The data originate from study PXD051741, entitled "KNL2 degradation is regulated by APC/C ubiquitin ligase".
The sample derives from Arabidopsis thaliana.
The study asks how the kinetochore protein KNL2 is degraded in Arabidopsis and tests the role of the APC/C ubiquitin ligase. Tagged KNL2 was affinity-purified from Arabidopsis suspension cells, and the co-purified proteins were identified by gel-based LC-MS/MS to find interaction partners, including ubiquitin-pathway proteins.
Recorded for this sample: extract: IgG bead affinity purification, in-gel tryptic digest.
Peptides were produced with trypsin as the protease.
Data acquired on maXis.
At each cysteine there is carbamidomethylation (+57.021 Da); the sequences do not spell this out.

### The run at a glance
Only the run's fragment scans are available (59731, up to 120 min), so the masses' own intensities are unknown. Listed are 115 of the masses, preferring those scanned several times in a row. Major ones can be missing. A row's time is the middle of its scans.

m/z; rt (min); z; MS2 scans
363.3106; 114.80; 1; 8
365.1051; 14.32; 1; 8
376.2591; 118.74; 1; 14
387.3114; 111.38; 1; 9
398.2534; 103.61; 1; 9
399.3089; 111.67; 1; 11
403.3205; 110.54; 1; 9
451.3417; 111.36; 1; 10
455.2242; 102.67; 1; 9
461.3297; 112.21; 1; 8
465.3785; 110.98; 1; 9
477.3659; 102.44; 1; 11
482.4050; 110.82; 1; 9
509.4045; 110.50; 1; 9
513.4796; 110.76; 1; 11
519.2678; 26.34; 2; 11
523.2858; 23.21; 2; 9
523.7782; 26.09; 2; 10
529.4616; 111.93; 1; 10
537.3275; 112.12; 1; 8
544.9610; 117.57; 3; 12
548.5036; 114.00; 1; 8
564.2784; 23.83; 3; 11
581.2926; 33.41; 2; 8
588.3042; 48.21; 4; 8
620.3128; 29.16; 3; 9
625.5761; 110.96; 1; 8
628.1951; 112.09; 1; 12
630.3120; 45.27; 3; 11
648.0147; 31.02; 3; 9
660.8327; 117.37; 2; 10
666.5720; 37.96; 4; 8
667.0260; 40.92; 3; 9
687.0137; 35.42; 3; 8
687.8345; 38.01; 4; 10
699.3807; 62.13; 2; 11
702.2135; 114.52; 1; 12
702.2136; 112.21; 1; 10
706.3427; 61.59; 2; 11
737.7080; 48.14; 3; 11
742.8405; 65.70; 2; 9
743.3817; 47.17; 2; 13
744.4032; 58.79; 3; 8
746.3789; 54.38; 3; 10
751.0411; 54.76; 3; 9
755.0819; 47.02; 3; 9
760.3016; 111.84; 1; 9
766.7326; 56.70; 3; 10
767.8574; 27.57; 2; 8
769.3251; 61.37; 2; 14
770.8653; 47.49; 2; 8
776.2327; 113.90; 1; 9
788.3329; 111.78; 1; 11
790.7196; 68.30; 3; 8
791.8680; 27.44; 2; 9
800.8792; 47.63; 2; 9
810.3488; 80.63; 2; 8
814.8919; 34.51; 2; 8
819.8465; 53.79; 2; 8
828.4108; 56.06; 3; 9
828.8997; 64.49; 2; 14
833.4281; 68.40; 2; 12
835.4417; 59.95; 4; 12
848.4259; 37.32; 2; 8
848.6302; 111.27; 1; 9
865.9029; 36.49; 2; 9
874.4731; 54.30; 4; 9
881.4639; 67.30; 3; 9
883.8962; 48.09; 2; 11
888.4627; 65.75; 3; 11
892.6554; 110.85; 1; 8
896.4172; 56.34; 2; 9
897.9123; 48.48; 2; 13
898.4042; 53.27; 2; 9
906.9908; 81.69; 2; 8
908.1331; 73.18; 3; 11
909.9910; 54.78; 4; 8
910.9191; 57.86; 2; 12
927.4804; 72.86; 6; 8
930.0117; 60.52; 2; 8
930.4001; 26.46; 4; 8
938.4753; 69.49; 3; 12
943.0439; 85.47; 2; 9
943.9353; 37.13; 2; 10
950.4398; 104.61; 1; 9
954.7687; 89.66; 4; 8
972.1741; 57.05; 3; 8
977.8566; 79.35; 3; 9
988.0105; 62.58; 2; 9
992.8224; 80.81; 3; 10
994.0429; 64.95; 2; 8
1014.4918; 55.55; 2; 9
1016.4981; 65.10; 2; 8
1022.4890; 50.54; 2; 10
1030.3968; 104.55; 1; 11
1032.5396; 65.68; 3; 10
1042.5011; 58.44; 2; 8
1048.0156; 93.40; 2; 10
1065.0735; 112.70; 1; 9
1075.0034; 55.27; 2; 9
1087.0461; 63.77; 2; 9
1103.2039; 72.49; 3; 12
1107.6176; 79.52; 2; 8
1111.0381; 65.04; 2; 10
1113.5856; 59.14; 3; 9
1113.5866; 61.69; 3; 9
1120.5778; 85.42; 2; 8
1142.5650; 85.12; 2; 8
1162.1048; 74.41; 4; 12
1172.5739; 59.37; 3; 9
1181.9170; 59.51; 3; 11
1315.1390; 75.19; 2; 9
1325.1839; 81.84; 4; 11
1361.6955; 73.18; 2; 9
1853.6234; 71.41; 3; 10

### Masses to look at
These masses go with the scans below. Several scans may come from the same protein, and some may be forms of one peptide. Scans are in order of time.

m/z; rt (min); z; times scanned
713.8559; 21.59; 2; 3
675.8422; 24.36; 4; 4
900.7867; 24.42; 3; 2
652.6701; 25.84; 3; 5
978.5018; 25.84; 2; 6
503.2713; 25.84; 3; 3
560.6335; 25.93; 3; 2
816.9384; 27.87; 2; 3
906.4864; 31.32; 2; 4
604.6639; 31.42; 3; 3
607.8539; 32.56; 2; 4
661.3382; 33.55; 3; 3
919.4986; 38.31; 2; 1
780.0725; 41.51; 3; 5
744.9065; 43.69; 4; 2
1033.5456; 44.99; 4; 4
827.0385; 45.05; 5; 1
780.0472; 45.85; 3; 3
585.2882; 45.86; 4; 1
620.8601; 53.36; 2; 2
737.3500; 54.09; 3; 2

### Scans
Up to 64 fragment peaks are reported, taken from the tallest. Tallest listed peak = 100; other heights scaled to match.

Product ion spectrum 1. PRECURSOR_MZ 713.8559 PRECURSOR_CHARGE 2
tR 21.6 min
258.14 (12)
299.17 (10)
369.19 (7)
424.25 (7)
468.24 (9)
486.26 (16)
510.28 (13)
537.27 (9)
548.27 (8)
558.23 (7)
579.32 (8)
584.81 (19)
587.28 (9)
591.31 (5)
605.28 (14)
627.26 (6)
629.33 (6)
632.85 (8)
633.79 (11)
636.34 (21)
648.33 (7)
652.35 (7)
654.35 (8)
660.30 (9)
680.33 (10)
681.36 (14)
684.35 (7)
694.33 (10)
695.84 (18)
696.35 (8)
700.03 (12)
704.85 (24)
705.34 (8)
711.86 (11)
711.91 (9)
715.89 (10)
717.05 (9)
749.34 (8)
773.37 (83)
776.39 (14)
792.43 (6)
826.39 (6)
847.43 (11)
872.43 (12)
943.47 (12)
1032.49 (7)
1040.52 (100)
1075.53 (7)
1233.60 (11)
Putative peptide: EEKPAVPAAEEEK [high]
Source protein: Patellin-1 (PATL1, Q56WK6)
Marked peaks:
258.14: y_2-H2O
537.27: b_5-H2O
584.81: y_11++
605.28: y_5
627.26: PAAEEE internal
636.34: b_6-H2O
654.35: b_6
704.85: precursor-H2O++
705.34: precursor-NH3++
773.37: y_7
872.43: y_8
943.47: y_9
1040.52: y_10

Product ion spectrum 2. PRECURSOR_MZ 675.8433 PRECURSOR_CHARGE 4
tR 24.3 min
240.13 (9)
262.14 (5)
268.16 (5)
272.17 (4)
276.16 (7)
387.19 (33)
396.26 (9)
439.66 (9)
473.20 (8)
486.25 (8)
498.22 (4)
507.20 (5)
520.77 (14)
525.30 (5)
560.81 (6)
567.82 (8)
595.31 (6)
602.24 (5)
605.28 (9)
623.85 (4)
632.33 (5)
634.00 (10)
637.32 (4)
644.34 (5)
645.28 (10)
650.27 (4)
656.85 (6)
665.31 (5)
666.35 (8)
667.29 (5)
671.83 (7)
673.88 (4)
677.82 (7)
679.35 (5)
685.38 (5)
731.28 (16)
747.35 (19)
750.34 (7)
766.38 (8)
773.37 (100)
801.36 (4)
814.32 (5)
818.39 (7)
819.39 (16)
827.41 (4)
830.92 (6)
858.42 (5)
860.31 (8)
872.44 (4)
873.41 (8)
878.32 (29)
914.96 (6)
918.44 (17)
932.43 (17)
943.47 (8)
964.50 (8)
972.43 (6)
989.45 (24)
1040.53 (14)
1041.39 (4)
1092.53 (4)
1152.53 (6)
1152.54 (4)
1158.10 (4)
Compared with scan 1, the neutral mass is about 1273.65 Da heavier. Shared peaks include that scan's y_5, y_7, y_8, y_9 and y_10.
Putative peptide: KEETTTEVKVEEEKPAVPAAEEEK [fairly high]
Source protein: Patellin-1 (PATL1, Q56WK6)
Marked peaks:
240.13: b_2-H2O
268.16: PAV internal
276.16: y_2
387.19: b_3
396.26: KPAV internal
486.25: KVEE internal
498.22: PAAEE internal
520.77: y_10++
605.28: y_5
773.37: y_7
801.36: b_7-H2O
819.39: b_7
830.92: b_14++
872.44: y_8
914.96: b_16++
918.44: b_8
943.47: y_9
964.50: b_17++
1040.53: y_10

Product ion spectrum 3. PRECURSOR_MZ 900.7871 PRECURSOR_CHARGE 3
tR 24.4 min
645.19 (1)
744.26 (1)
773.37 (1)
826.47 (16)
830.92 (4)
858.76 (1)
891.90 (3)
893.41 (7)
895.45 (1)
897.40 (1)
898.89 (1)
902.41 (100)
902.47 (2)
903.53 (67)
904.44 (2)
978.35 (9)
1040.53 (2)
The same neutral mass as scan 2, at another charge and at about the same time. Recurring here: that scan's b_14++, y_7 and y_10.
Putative peptide: KEETTTEVKVEEEKPAVPAAEEEK [low]
Source protein: Patellin-1 (PATL1, Q56WK6), if the peptide is right
Marked peaks:
773.37: y_7
830.92: b_14++
1040.53: y_10

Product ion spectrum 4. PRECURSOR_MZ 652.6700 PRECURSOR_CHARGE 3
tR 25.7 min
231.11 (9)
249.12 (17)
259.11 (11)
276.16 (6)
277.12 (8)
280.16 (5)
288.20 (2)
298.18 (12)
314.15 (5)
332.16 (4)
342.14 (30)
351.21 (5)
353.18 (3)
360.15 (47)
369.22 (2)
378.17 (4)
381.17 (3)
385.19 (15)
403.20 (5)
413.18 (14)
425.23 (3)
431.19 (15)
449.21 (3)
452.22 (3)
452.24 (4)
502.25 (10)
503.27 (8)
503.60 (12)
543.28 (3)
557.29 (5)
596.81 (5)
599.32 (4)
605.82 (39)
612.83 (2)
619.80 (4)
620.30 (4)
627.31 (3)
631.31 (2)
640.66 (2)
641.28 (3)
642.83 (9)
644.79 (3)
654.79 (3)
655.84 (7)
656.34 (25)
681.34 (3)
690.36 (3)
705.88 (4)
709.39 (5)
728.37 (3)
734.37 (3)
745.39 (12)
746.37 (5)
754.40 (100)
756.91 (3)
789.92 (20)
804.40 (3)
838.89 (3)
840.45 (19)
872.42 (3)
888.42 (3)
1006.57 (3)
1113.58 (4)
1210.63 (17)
Putative peptide: EFTAPVTPPKEEKPEEK [high]
Source protein: a variant or close relative of Patellin-1 (PATL1, Q56WK6)
Marked peaks:
249.12: a_2
259.11: b_2-H2O
276.16: y_2
277.12: b_2
280.16: PVT-H2O internal
298.18: PVT internal
360.15: b_3-H2O
369.22: TAPV internal
378.17: b_3
431.19: b_4-H2O
449.21: b_4
502.25: y_4
557.29: y_9++
596.81: y_10-H2O++
605.82: y_10++
627.31: b_6-H2O
656.34: y_11++
705.88: y_12++
709.39: PPKEEK internal
728.37: b_7-H2O
745.39: y_13-H2O++
746.37: b_7
754.40: y_13++
789.92: y_14++
840.45: y_15++
888.42: y_7
1113.58: y_9
1210.63: y_10

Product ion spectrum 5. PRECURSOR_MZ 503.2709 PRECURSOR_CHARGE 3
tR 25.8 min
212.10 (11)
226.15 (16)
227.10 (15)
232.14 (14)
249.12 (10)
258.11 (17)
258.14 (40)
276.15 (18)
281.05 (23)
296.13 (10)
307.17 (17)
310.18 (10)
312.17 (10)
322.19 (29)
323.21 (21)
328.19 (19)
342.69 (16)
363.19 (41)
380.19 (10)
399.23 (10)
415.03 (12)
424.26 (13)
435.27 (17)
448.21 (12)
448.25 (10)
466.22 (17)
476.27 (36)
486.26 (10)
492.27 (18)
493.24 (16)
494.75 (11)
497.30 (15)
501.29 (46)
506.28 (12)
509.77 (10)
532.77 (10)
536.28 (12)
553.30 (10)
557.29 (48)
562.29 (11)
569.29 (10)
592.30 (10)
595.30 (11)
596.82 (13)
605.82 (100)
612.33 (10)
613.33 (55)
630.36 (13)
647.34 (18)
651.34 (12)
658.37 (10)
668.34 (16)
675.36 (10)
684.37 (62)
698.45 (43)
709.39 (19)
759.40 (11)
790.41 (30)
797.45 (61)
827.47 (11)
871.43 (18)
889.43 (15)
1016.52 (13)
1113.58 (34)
Putative peptide: PVTPPKEEKPEEK [very low]
Source protein: a variant or close relative of Patellin-1 (PATL1, Q56WK6), if the peptide is right
Marked peaks:
258.14: y_2-H2O
276.15: y_2
307.17: y_5-NH3++
323.21: PPK internal
380.19: y_6++
424.26: TPPK internal
557.29: y_9++
596.82: y_10-H2O++
605.82: y_10++
612.33: y_5-H2O
613.33: y_5-NH3
647.34: y_11-H2O++
709.39: PPKEEK internal
759.40: y_6
1016.52: y_8
1113.58: y_9

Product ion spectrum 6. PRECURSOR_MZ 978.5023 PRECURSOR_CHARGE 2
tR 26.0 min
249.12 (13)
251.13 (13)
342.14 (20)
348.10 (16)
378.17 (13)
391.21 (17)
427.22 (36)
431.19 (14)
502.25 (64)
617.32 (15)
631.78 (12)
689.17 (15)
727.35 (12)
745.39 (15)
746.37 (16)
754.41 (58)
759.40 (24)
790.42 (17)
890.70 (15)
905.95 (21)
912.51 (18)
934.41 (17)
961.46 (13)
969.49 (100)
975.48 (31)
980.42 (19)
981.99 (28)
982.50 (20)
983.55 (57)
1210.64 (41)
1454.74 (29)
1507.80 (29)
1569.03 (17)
Same neutral mass as scan 4, in a different charge state and at about the same time. The peaks in common include scan 4's b_3, b_7, y_4, y_10 and y_13++.
Putative peptide: EFTAPVTPPKEEKPEEK [fairly high]
Source protein: a variant or close relative of Patellin-1 (PATL1, Q56WK6)
Marked peaks:
249.12: a_2
378.17: b_3
431.19: b_4-H2O
502.25: y_4
745.39: y_13-H2O++
746.37: b_7
754.41: y_13++
759.40: y_6
969.49: precursor-H2O++
1210.64: y_10
1454.74: b_13
1507.80: y_13

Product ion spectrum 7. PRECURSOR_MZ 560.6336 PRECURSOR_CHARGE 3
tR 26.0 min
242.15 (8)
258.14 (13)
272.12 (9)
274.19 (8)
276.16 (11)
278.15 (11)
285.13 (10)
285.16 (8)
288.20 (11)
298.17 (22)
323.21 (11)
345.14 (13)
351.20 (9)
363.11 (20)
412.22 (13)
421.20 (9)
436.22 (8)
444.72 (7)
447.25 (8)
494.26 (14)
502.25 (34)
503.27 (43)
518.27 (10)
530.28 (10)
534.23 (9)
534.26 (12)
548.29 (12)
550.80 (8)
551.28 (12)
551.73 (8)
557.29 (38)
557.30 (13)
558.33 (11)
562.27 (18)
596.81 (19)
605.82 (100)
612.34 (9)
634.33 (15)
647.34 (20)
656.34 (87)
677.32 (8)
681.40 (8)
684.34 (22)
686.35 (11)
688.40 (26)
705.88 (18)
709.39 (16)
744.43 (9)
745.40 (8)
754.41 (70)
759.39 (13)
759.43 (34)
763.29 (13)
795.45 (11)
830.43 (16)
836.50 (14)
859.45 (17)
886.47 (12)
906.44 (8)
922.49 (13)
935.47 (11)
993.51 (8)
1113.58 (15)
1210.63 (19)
Against scan 4, the neutral mass is about 276.11 Da lighter. Shared peaks include that scan's y_4, y_9, y_9++, y_10, y_10++, y_11++, y_12++ and y_13++.
Putative peptide: TAPVTPPKEEKPEEK [high]
Source protein: a variant or close relative of Patellin-1 (PATL1, Q56WK6)
Marked peaks:
242.15: a_3
258.14: y_2-H2O
276.16: y_2
298.17: PVT internal
323.21: PPK internal
351.20: b_4-H2O
444.72: y_7++
502.25: y_4
503.27: y_13+++
548.29: y_9-H2O++
557.29: y_9++
596.81: y_10-H2O++
605.82: y_10++
612.34: y_5-H2O
647.34: y_11-H2O++
656.34: y_11++
705.88: y_12++
709.39: PPKEEK internal
745.40: y_13-H2O++
754.41: y_13++
759.39: y_6
1113.58: y_9
1210.63: y_10

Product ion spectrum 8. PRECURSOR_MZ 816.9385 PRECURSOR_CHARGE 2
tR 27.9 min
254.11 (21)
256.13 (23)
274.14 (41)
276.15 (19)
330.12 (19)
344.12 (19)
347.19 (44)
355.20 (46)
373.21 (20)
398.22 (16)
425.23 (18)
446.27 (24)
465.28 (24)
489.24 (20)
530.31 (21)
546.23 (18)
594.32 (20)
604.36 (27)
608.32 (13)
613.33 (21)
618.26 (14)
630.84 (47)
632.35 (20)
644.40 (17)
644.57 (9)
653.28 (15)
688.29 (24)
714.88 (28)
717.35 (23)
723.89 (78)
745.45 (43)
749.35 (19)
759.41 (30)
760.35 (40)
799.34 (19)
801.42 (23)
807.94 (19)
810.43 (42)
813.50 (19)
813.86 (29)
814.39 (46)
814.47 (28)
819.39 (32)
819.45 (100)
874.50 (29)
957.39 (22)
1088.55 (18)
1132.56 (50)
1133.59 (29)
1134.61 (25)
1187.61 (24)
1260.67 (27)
Putative peptide: SVSVKEEETVVVAEK [high]
Source protein: Patellin-1 (PATL1, Q56WK6)
Marked peaks:
256.13: b_3-H2O
274.14: b_3
347.19: y_3
355.20: b_4-H2O
373.21: b_4
594.32: b_11++
613.33: b_6-NH3
630.84: y_11++
644.40: y_6
714.88: y_13-H2O++
723.89: y_13++
745.45: y_7
807.94: precursor-H2O++
874.50: y_8
1088.55: b_10
1132.56: y_10
1187.61: b_11
1260.67: y_11

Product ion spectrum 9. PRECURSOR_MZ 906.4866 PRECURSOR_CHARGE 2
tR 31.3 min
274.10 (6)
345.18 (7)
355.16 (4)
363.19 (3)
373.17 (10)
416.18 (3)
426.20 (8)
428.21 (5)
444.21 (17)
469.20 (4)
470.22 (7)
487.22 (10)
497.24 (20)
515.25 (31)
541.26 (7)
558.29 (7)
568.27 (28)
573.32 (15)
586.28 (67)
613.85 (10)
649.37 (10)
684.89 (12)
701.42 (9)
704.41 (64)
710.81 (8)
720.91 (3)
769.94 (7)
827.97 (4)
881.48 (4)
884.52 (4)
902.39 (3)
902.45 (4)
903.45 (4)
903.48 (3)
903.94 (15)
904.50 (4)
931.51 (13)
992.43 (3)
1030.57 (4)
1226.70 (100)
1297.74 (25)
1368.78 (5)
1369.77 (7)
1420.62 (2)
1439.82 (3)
Putative peptide: SADVAAAPVVTEKPITDK [fairly high]
Source protein: a variant or close relative of Patellin-1 (PATL1, Q56WK6)
Marked peaks:
274.10: b_3
345.18: y_3-H2O
355.16: b_4-H2O
363.19: y_3
373.17: b_4
426.20: b_5-H2O
444.21: b_5
497.24: b_6-H2O
515.25: b_6
558.29: a_7
568.27: b_7-H2O
573.32: y_5
586.28: b_7
613.85: y_11++
649.37: y_12++
684.89: y_13++
701.42: y_6
769.94: y_15++
881.48: b_10
931.51: y_8
1030.57: y_9
1226.70: y_11
1297.74: y_12
1368.78: y_13
1369.77: y_13 isotope
1439.82: y_14

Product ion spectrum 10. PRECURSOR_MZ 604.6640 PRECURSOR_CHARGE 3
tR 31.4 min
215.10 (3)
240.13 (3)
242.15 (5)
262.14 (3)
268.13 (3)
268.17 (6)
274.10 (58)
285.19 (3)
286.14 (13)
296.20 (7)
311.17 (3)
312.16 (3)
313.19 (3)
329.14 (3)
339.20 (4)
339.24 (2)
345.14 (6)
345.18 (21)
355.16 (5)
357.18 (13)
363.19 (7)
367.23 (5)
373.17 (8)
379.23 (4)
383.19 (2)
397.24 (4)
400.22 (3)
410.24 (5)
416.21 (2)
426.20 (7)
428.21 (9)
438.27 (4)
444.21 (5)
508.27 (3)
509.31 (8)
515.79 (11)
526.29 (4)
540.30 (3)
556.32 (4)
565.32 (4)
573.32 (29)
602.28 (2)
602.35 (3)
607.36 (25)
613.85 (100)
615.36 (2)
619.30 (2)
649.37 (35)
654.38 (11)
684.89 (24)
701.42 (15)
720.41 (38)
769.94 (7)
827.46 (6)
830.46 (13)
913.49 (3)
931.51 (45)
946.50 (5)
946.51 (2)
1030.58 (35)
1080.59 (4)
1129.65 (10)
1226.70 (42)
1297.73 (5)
Same neutral mass as scan 9, at another charge and at about the same time. Recurring here: scan 9's y_8, y_9, y_11, y_11++, y_12, y_12++, y_13++ and y_15++.
Putative peptide: SADVAAAPVVTEKPITDK [high]
Source protein: a variant or close relative of Patellin-1 (PATL1, Q56WK6)
Marked peaks:
215.10: DV internal
240.13: AAP internal
242.15: VAA internal
262.14: y_2
268.17: APV internal
274.10: b_3
286.14: ADV internal
296.20: PVV internal
311.17: AAAP internal
313.19: VAAA internal
339.20: AAPV internal
339.24: KPI internal
345.18: y_3-H2O
355.16: b_4-H2O
357.18: ADVA internal
363.19: y_3
367.23: APVV internal
373.17: b_4
397.24: PVVT internal
416.21: a_5
426.20: b_5-H2O
444.21: b_5
515.79: y_9++
526.29: PVVTE internal
556.32: y_10-H2O++
565.32: y_10++
573.32: y_5
613.85: y_11++
649.37: y_12++
654.38: PVVTEK internal
684.89: y_13++
701.42: y_6
720.41: y_14++
769.94: y_15++
827.46: y_16++
830.46: y_7
913.49: y_8-H2O
931.51: y_8
1030.58: y_9
1129.65: y_10
1226.70: y_11
1297.73: y_12

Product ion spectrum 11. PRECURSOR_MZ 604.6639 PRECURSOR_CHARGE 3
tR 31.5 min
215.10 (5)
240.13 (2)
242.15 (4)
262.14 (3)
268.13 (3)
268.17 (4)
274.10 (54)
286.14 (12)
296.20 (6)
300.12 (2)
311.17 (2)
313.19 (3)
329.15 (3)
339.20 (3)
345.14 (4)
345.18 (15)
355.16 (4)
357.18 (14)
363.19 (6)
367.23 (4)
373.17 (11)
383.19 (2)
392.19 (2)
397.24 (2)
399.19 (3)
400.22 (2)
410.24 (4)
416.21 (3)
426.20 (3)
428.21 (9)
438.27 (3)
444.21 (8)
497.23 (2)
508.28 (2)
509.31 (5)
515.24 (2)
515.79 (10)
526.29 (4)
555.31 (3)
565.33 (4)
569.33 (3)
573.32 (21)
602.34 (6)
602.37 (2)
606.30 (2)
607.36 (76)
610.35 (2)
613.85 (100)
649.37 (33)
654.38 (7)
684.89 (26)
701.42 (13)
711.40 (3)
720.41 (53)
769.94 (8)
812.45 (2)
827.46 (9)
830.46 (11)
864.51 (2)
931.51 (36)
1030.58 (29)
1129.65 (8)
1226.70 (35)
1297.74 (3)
Same precursor as scan 10 and at about the same time. Shared peaks include that scan's y_11, y_11++, y_12, y_12++, y_13++, y_14++, y_15++ and y_16++.
Putative peptide: SADVAAAPVVTEKPITDK [high]
Source protein: a variant or close relative of Patellin-1 (PATL1, Q56WK6)
Marked peaks:
215.10: DV internal
240.13: AAP internal
242.15: VAA internal
262.14: y_2
268.17: APV internal
274.10: b_3
286.14: ADV internal
296.20: PVV internal
311.17: AAAP internal
313.19: VAAA internal
339.20: AAPV internal
345.18: y_3-H2O
355.16: b_4-H2O
357.18: ADVA internal
363.19: y_3
367.23: APVV internal
373.17: b_4
397.24: PVVT internal
416.21: a_5
426.20: b_5-H2O
444.21: b_5
497.23: b_6-H2O
515.24: b_6
515.79: y_9++
526.29: PVVTE internal
555.31: y_5-H2O
565.33: y_10++
573.32: y_5
613.85: y_11++
649.37: y_12++
654.38: PVVTEK internal
684.89: y_13++
701.42: y_6
711.40: y_14-H2O++
720.41: y_14++
769.94: y_15++
812.45: y_7-H2O
827.46: y_16++
830.46: y_7
931.51: y_8
1030.58: y_9
1129.65: y_10
1226.70: y_11
1297.74: y_12

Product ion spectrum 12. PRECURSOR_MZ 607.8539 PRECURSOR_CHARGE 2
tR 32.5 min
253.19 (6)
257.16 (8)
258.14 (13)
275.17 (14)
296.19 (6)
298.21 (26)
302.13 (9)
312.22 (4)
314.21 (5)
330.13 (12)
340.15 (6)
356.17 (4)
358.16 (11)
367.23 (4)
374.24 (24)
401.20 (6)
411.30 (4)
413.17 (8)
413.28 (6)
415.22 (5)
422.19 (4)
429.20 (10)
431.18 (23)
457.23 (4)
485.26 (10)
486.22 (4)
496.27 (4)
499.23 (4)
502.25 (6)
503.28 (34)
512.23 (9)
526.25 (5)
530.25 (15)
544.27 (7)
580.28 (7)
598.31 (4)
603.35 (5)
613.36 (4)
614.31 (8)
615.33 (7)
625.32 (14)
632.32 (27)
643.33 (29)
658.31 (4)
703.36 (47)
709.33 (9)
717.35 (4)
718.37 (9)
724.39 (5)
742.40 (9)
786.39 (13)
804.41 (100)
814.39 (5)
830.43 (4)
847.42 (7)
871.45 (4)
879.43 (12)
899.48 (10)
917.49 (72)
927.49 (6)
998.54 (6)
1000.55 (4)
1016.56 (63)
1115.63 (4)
Putative peptide: VVVLTAEEVQK [high]
Source protein: Patellin-1 (PATL1, Q56WK6)
Marked peaks:
257.16: y_2-H2O
258.14: y_2-NH3
275.17: y_2
296.19: VLT-H2O internal
298.21: b_3
302.13: TAE internal
314.21: VLT internal
330.13: AEE internal
340.15: EEV-H2O internal
358.16: EEV internal
374.24: y_3
411.30: b_4
413.28: VVLT internal
415.22: LTAE internal
429.20: AEEV internal
431.18: TAEE internal
486.22: EEVQ internal
503.28: y_4
614.31: y_5-H2O
632.32: y_5
703.36: y_6
786.39: y_7-H2O
804.41: y_7
899.48: y_8-H2O
917.49: y_8
998.54: y_9-H2O
1016.56: y_9
1115.63: y_10

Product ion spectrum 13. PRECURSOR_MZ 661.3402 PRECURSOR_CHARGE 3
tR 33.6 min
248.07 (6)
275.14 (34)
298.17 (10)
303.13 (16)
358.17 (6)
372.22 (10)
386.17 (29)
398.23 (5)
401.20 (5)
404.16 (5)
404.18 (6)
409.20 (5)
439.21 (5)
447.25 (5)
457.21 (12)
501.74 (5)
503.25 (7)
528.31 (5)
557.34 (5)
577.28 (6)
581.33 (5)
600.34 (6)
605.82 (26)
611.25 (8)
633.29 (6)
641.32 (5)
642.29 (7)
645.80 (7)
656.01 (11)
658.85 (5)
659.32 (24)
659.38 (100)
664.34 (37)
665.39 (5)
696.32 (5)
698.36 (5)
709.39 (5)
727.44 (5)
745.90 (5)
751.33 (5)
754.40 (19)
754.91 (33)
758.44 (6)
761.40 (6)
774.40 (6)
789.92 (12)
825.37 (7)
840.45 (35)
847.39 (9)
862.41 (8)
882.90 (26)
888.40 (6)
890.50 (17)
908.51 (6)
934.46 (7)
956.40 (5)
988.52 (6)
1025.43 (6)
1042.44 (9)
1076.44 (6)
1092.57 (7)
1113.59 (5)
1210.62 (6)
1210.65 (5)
Putative peptide: [+26.0157]-EFTAPVTPPKEEKPEEK [low]
Source protein: a variant or close relative of Patellin-1 (PATL1, Q56WK6), if the peptide is right
Marked peaks:
275.14: a_2
298.17: PVT internal
303.13: b_2
386.17: b_3-H2O
404.18: b_3
457.21: b_4-H2O
605.82: y_10++
709.39: PPKEEK internal
754.40: y_13++
754.91: y_13++ isotope
789.92: y_14++
840.45: y_15++
1113.59: y_9
1210.62: y_10

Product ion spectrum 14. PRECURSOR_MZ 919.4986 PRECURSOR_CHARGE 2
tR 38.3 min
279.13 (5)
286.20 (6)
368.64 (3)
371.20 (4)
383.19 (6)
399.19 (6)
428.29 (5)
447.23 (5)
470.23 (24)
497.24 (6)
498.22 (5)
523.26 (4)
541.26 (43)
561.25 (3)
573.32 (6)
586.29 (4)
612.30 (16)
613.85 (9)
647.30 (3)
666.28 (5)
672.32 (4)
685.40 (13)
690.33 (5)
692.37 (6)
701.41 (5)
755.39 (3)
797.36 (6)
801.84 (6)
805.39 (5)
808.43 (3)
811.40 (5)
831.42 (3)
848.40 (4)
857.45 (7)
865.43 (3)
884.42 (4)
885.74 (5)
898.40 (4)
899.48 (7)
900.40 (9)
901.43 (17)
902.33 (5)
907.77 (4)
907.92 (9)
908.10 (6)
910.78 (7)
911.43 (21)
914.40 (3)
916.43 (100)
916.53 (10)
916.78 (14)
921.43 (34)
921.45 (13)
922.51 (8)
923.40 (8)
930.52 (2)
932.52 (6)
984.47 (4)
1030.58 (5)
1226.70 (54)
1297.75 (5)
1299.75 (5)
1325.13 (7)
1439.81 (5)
Putative peptide: [+26.0157]-SADVAAAPVVTEKPITDK [low]
Source protein: a variant or close relative of Patellin-1 (PATL1, Q56WK6), if the peptide is right
Marked peaks:
399.19: b_4
470.23: b_5
523.26: b_6-H2O
541.26: b_6
573.32: y_5
612.30: b_7
613.85: y_11++
701.41: y_6
808.43: b_9
1030.58: y_9
1226.70: y_11
1297.75: y_12
1439.81: y_14

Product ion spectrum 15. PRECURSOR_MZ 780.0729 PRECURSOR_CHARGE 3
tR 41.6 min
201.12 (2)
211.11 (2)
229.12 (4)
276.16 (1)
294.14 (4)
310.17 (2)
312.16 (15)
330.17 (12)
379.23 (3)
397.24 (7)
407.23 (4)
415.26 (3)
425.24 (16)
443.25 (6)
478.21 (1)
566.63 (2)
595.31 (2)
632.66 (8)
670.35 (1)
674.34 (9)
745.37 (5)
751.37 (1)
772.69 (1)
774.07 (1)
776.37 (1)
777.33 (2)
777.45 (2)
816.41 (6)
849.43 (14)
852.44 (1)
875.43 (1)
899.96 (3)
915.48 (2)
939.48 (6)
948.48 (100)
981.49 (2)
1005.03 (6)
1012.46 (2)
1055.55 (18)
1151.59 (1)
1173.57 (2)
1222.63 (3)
Putative peptide: EVTIPTPVAEKEEVAAPVSDEK [high]
Source protein: Patellin-1 (PATL1, Q56WK6)
Marked peaks:
201.12: a_2
211.11: b_2-H2O
229.12: b_2
276.16: y_2
312.16: b_3-H2O
330.17: b_3
415.26: a_4
425.24: b_4-H2O
443.25: b_4
478.21: y_4
595.31: PTPVAE internal
670.35: y_19+++
674.34: y_6
745.37: y_7
751.37: y_14++
774.07: precursor-H2O+++
816.41: y_8
849.43: y_16++
899.96: y_17++
915.48: y_9
939.48: y_18-H2O++
948.48: y_18++
1005.03: y_19++
1055.55: y_20++
1173.57: y_11

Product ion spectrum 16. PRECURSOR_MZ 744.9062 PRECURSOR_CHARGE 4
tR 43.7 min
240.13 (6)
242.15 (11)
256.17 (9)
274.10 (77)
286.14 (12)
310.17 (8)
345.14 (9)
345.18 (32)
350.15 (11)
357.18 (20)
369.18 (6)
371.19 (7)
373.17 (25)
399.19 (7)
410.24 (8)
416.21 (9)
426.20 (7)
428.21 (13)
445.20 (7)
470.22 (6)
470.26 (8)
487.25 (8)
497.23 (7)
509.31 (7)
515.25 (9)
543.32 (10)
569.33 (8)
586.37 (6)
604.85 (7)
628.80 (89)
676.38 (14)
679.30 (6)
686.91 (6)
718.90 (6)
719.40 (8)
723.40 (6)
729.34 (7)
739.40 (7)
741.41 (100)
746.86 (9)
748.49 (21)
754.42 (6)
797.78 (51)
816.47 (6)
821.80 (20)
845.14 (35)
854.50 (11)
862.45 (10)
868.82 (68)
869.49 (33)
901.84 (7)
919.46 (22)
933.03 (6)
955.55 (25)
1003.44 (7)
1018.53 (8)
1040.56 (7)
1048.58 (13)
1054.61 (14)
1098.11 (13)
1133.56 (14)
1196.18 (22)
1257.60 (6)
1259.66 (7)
Against scan 10, this peptide measures about 1164.63 Da heavier. The peaks in common include that scan's b_3 and b_4. Moved by the same mass, divided by the ion's charge: that scan's y_9++ to 1098.11 (y_20++ here), y_11++ to 1196.18 (y_22++ here).
Putative peptide: SADVAAAPVVTEKPITDKEVTIPTPVAEK [fairly high]
Source protein: a variant or close relative of Patellin-1 (PATL1, Q56WK6)
Marked peaks:
240.13: AAP internal
242.15: VAA internal
274.10: b_3
286.14: ADV internal
345.18: a_4
357.18: ADVA internal
373.17: b_4
426.20: b_5-H2O
487.25: a_6
497.23: b_6-H2O
515.25: b_6
543.32: y_5
723.40: y_7-H2O
741.41: y_7
797.78: y_22+++
845.14: y_24+++
854.50: y_8
868.82: y_25+++
869.49: y_16++
901.84: y_26+++
955.55: y_9
1048.58: y_19++
1054.61: y_10
1098.11: y_20++
1196.18: y_22++

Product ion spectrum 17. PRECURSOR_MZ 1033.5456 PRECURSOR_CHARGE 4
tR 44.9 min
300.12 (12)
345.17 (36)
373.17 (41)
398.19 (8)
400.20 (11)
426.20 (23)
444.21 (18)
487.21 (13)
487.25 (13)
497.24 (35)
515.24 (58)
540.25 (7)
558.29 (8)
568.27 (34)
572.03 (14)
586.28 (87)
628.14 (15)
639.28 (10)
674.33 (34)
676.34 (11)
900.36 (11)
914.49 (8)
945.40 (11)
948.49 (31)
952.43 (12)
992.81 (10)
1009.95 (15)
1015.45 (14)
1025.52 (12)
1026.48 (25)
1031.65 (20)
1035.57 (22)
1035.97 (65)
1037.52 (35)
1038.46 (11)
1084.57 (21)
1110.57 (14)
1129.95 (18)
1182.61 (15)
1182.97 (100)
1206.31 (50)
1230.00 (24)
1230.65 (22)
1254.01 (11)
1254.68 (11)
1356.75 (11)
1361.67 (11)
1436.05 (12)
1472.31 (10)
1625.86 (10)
Compared with scan 16, the neutral mass is about 1154.56 Da heavier. Shared peaks include that scan's b_4 and b_6. Moved by the same mass, divided by the ion's charge: scan 16's y_19++ to 1625.86 (y_30++ here), y_24+++ to 1230.00 (y_35+++ here).
Putative peptide: SADVAAAPVVTEKPITDKEVTIPTPVAEKEEVAAPVSDEK [low]
Source protein: a variant or close relative of Patellin-1 (PATL1, Q56WK6), if the peptide is right
Marked peaks:
345.17: a_4
373.17: b_4
400.20: y_8-NH3++
426.20: b_5-H2O
444.21: b_5
487.25: a_6
497.24: b_6-H2O
515.24: b_6
558.29: a_7
568.27: b_7-H2O
586.28: b_7
674.33: y_6
948.49: y_18++
1206.31: y_34+++
1230.00: y_35+++
1625.86: y_30++

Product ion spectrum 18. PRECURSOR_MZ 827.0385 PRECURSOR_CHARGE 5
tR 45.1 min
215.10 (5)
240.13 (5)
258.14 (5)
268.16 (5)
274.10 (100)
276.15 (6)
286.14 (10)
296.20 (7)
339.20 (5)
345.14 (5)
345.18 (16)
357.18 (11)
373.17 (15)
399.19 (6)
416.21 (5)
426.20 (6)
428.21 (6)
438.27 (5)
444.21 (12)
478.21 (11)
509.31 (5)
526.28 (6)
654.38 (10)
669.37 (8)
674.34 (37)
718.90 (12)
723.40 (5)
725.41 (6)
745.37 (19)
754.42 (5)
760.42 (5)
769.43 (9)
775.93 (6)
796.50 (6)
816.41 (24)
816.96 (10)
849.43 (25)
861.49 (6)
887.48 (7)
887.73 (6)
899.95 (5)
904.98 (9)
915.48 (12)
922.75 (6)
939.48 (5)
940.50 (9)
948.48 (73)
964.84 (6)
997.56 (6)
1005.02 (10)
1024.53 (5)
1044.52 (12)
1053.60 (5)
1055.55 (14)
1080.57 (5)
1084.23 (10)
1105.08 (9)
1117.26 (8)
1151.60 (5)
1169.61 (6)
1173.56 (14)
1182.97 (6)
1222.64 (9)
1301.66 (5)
Compared with scan 15, this peptide measures about 1792.96 Da heavier. The peaks in common include that scan's y_8, y_9, y_11, y_16++, y_17++, y_18++, y_19++ and y_20++.
Putative peptide: SADVAAAPVVTEKPITDKEVTIPTPVAEKEEVAAPVSDEK [high]
Source protein: a variant or close relative of Patellin-1 (PATL1, Q56WK6)
Marked peaks:
215.10: DV internal
240.13: AAP internal
258.14: y_2-H2O
268.16: APV internal
274.10: b_3
276.15: y_2
286.14: ADV internal
296.20: PVV internal
339.20: AAPV internal
345.18: a_4
357.18: ADVA internal
373.17: b_4
399.19: PVSD internal
416.21: a_5
426.20: b_5-H2O
444.21: b_5
478.21: y_4
526.28: PVVTE internal
654.38: PVVTEK internal
674.34: y_6
745.37: y_7
775.93: b_16++
816.41: y_8
849.43: y_16++
899.95: y_17++
915.48: y_9
939.48: y_18-H2O++
948.48: y_18++
964.84: y_27+++
1005.02: y_19++
1044.52: y_10
1055.55: y_20++
1084.23: y_30+++
1105.08: y_21++
1117.26: y_31+++
1169.61: y_22++
1173.56: y_11
1222.64: b_13-NH3
1301.66: y_12

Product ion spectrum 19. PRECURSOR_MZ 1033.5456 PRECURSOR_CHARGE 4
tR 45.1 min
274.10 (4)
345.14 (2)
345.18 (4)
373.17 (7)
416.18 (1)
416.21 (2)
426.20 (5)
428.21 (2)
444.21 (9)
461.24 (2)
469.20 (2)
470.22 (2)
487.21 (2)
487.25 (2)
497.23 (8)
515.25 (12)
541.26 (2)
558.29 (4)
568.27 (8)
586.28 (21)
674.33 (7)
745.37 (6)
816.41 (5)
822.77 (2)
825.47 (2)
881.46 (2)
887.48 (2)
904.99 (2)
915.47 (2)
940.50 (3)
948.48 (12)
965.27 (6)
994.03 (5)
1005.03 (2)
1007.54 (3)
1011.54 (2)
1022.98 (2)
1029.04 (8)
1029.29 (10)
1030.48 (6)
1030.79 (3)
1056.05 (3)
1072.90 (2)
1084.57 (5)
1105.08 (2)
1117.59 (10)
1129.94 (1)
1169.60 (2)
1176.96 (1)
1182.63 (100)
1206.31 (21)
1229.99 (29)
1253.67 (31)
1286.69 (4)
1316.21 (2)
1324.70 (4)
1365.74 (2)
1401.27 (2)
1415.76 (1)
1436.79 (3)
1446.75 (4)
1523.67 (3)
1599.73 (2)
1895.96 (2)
Same neutral mass as scan 18, in a different charge state and at about the same time. Shared peaks include scan 18's y_6, y_7, y_8, y_9, y_18++, y_19++, y_21++ and y_22++.
Putative peptide: SADVAAAPVVTEKPITDKEVTIPTPVAEKEEVAAPVSDEK [fairly high]
Source protein: a variant or close relative of Patellin-1 (PATL1, Q56WK6)
Marked peaks:
274.10: b_3
345.18: a_4
373.17: b_4
416.21: a_5
426.20: b_5-H2O
444.21: b_5
487.25: a_6
497.23: b_6-H2O
515.25: b_6
558.29: a_7
568.27: b_7-H2O
586.28: b_7
674.33: y_6
745.37: y_7
816.41: y_8
822.77: y_23+++
881.46: b_10
915.47: y_9
948.48: y_18++
965.27: y_37++++
994.03: y_38++++
1005.03: y_19++
1007.54: y_28+++
1011.54: b_20++
1029.04: precursor-H2O++++
1029.29: precursor-NH3++++
1072.90: b_31+++
1105.08: y_21++
1169.60: y_22++
1182.63: y_33+++
1206.31: y_34+++
1229.99: y_35+++
1253.67: y_36+++
1286.69: y_37+++
1415.76: b_28++
1446.75: y_27++
1895.96: y_18

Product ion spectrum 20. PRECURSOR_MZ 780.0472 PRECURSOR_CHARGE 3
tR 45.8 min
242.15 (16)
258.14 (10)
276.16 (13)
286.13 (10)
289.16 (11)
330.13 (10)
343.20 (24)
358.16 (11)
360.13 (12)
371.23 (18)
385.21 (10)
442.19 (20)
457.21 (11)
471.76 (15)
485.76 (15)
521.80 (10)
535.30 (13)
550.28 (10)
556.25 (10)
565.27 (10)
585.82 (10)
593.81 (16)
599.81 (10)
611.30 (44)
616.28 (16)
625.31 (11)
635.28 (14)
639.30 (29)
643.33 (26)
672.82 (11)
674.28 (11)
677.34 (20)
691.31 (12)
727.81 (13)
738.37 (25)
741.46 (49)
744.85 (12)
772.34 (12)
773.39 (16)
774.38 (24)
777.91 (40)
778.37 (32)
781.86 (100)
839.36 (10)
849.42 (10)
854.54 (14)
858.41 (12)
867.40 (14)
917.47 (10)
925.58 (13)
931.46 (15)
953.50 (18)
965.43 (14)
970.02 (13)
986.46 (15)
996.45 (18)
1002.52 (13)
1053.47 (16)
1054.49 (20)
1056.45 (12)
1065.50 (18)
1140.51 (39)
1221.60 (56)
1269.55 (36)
Putative peptide: KENKIDELVESGEEVSEFEK [high]
Source protein: Patellin-1 (PATL1, Q56WK6)
Marked peaks:
258.14: b_2
276.16: y_2
358.16: IDE internal
485.76: b_8++
535.30: b_9++
599.81: b_10++
635.28: y_11++
639.30: y_5
643.33: b_11++
738.37: y_6
774.38: precursor-NH3+++
867.40: y_7
953.50: b_8-NH3
996.45: y_8
1053.47: y_9
1140.51: y_10
1269.55: y_11

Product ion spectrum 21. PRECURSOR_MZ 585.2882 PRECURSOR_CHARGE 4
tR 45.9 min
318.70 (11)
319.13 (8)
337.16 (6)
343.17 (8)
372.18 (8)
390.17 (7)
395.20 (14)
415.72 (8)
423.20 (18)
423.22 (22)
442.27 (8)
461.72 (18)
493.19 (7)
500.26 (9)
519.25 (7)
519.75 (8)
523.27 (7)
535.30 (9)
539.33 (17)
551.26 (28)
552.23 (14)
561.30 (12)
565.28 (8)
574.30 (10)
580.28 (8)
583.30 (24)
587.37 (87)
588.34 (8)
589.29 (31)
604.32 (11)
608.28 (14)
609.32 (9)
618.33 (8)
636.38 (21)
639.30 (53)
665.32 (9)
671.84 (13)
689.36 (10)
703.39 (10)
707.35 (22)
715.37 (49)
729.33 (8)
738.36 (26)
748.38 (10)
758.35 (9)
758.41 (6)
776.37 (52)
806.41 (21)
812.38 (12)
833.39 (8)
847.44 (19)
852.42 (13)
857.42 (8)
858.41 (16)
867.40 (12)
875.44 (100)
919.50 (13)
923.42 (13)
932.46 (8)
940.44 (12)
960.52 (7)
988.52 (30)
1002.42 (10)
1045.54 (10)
Same neutral mass as scan 20, in a different charge state and at about the same time. Recurring here: scan 20's b_9++, y_5, y_6 and y_7.
Putative peptide: KENKIDELVESGEEVSEFEK [fairly high]
Source protein: Patellin-1 (PATL1, Q56WK6)
Marked peaks:
372.18: b_3
423.22: y_3
535.30: b_9++
639.30: y_5
671.84: b_12++
738.36: y_6
857.42: b_7
867.40: y_7

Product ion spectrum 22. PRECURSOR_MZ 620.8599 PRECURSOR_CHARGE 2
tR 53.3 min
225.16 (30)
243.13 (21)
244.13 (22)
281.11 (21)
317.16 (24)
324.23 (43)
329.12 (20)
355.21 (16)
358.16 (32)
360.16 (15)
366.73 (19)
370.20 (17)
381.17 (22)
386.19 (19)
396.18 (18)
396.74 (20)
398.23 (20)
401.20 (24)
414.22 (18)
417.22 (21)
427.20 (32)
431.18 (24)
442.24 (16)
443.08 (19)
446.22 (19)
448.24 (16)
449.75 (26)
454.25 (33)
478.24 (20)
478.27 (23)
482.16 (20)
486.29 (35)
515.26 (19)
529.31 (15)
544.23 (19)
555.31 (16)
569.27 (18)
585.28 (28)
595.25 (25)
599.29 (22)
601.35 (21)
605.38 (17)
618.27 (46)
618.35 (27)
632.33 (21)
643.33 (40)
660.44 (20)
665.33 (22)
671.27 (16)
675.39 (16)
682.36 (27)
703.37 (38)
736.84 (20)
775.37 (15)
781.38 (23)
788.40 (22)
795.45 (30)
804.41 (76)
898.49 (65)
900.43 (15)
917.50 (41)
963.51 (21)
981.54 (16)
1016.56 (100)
Relative to scan 12, this peptide measures about 26.01 Da heavier. Recurring here: that scan's y_5, y_6, y_7, y_8 and y_9. Moved by the same mass: scan 12's b_3 to 324.23.
Putative peptide: [+26.0157]-VVVLTAEEVQK [medium]
Source protein: Patellin-1 (PATL1, Q56WK6), if the peptide is right
Marked peaks:
225.16: b_2
324.23: b_3
431.18: TAEE internal
632.33: y_5
703.37: y_6
804.41: y_7
917.50: y_8
1016.56: y_9

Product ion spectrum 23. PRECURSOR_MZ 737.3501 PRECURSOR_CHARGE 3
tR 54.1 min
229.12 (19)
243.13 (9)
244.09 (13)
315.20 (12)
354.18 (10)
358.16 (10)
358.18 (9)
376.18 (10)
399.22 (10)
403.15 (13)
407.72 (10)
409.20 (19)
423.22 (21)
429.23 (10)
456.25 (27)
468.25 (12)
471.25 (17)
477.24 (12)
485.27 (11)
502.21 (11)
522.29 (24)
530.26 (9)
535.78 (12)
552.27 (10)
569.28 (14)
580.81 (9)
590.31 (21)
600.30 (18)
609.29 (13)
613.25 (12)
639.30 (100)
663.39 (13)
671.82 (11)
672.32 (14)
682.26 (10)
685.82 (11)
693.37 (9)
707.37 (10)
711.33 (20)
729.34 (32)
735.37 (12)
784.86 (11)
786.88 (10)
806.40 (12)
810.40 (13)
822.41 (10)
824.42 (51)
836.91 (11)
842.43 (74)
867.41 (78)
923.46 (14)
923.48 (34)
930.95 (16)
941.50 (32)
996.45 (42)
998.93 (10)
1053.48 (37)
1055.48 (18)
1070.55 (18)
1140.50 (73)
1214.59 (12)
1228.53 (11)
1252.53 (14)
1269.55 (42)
Against scan 20, the neutral mass is about 128.09 Da lighter. Shared peaks include scan 20's y_5, y_7, y_8, y_9, y_10 and y_11. Shifted by that mass, divided by the ion's charge: that scan's b_9++ to 471.25 (b_8++ here), b_10++ to 535.78 (b_9++ here).
Putative peptide: ENKIDELVESGEEVSEFEK [high]
Source protein: Patellin-1 (PATL1, Q56WK6)
Marked peaks:
229.12: ID internal
244.09: b_2
354.18: b_3-H2O
358.16: IDE internal
403.15: ESGE internal
423.22: y_3
429.23: LVES internal
468.25: b_4-NH3
471.25: b_8++
485.27: b_4
535.78: b_9++
552.27: y_4
600.30: b_5
639.30: y_5
672.32: b_12++
711.33: b_6-H2O
729.34: b_6
824.42: b_7-H2O
842.43: b_7
867.41: y_7
923.48: b_8-H2O
941.50: b_8
996.45: y_8
1053.48: y_9
1070.55: b_9
1140.50: y_10
1214.59: b_11
1252.53: y_11-NH3
1269.55: y_11

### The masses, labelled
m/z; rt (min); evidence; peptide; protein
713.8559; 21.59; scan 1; EEKPAVPAAEEEK; PATL1
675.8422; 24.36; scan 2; KEETTTEVKVEEEKPAVPAAEEEK; PATL1
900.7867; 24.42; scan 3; KEETTTEVKVEEEKPAVPAAEEEK (uncertain); PATL1, if the peptide is right
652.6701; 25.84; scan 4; EFTAPVTPPKEEKPEEK; a variant or close relative of PATL1
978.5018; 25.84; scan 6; EFTAPVTPPKEEKPEEK; a variant or close relative of PATL1
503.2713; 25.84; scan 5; PVTPPKEEKPEEK (only a guess); a variant or close relative of PATL1, if the peptide is right
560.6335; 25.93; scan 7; TAPVTPPKEEKPEEK; a variant or close relative of PATL1
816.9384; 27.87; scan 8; SVSVKEEETVVVAEK; PATL1
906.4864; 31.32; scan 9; SADVAAAPVVTEKPITDK; a variant or close relative of PATL1
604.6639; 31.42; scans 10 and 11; SADVAAAPVVTEKPITDK; a variant or close relative of PATL1
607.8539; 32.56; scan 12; VVVLTAEEVQK; PATL1
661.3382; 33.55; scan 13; [+26.0157]-EFTAPVTPPKEEKPEEK (only a guess); a variant or close relative of PATL1, if the peptide is right
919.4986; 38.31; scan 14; [+26.0157]-SADVAAAPVVTEKPITDK (only a guess); a variant or close relative of PATL1, if the peptide is right
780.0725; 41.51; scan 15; EVTIPTPVAEKEEVAAPVSDEK; PATL1
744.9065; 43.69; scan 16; SADVAAAPVVTEKPITDKEVTIPTPVAEK; a variant or close relative of PATL1
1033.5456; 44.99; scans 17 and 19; SADVAAAPVVTEKPITDKEVTIPTPVAEKEEVAAPVSDEK; a variant or close relative of PATL1
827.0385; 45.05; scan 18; SADVAAAPVVTEKPITDKEVTIPTPVAEKEEVAAPVSDEK; a variant or close relative of PATL1
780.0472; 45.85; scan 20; KENKIDELVESGEEVSEFEK; PATL1
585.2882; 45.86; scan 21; KENKIDELVESGEEVSEFEK; PATL1
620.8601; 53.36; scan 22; [+26.0157]-VVVLTAEEVQK (uncertain); PATL1, if the peptide is right
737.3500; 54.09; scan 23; ENKIDELVESGEEVSEFEK; PATL1

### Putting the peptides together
- Scans 1, 2, 4, 6, 7, 8, 9, 10, 11, 12, 15, 16, 18, 19, 20, 21 and 23: 12 peptides of Patellin-1 (PATL1, Q56WK6) or of its close relatives. Scans 3, 5, 13, 14, 17 and 22 may belong here too.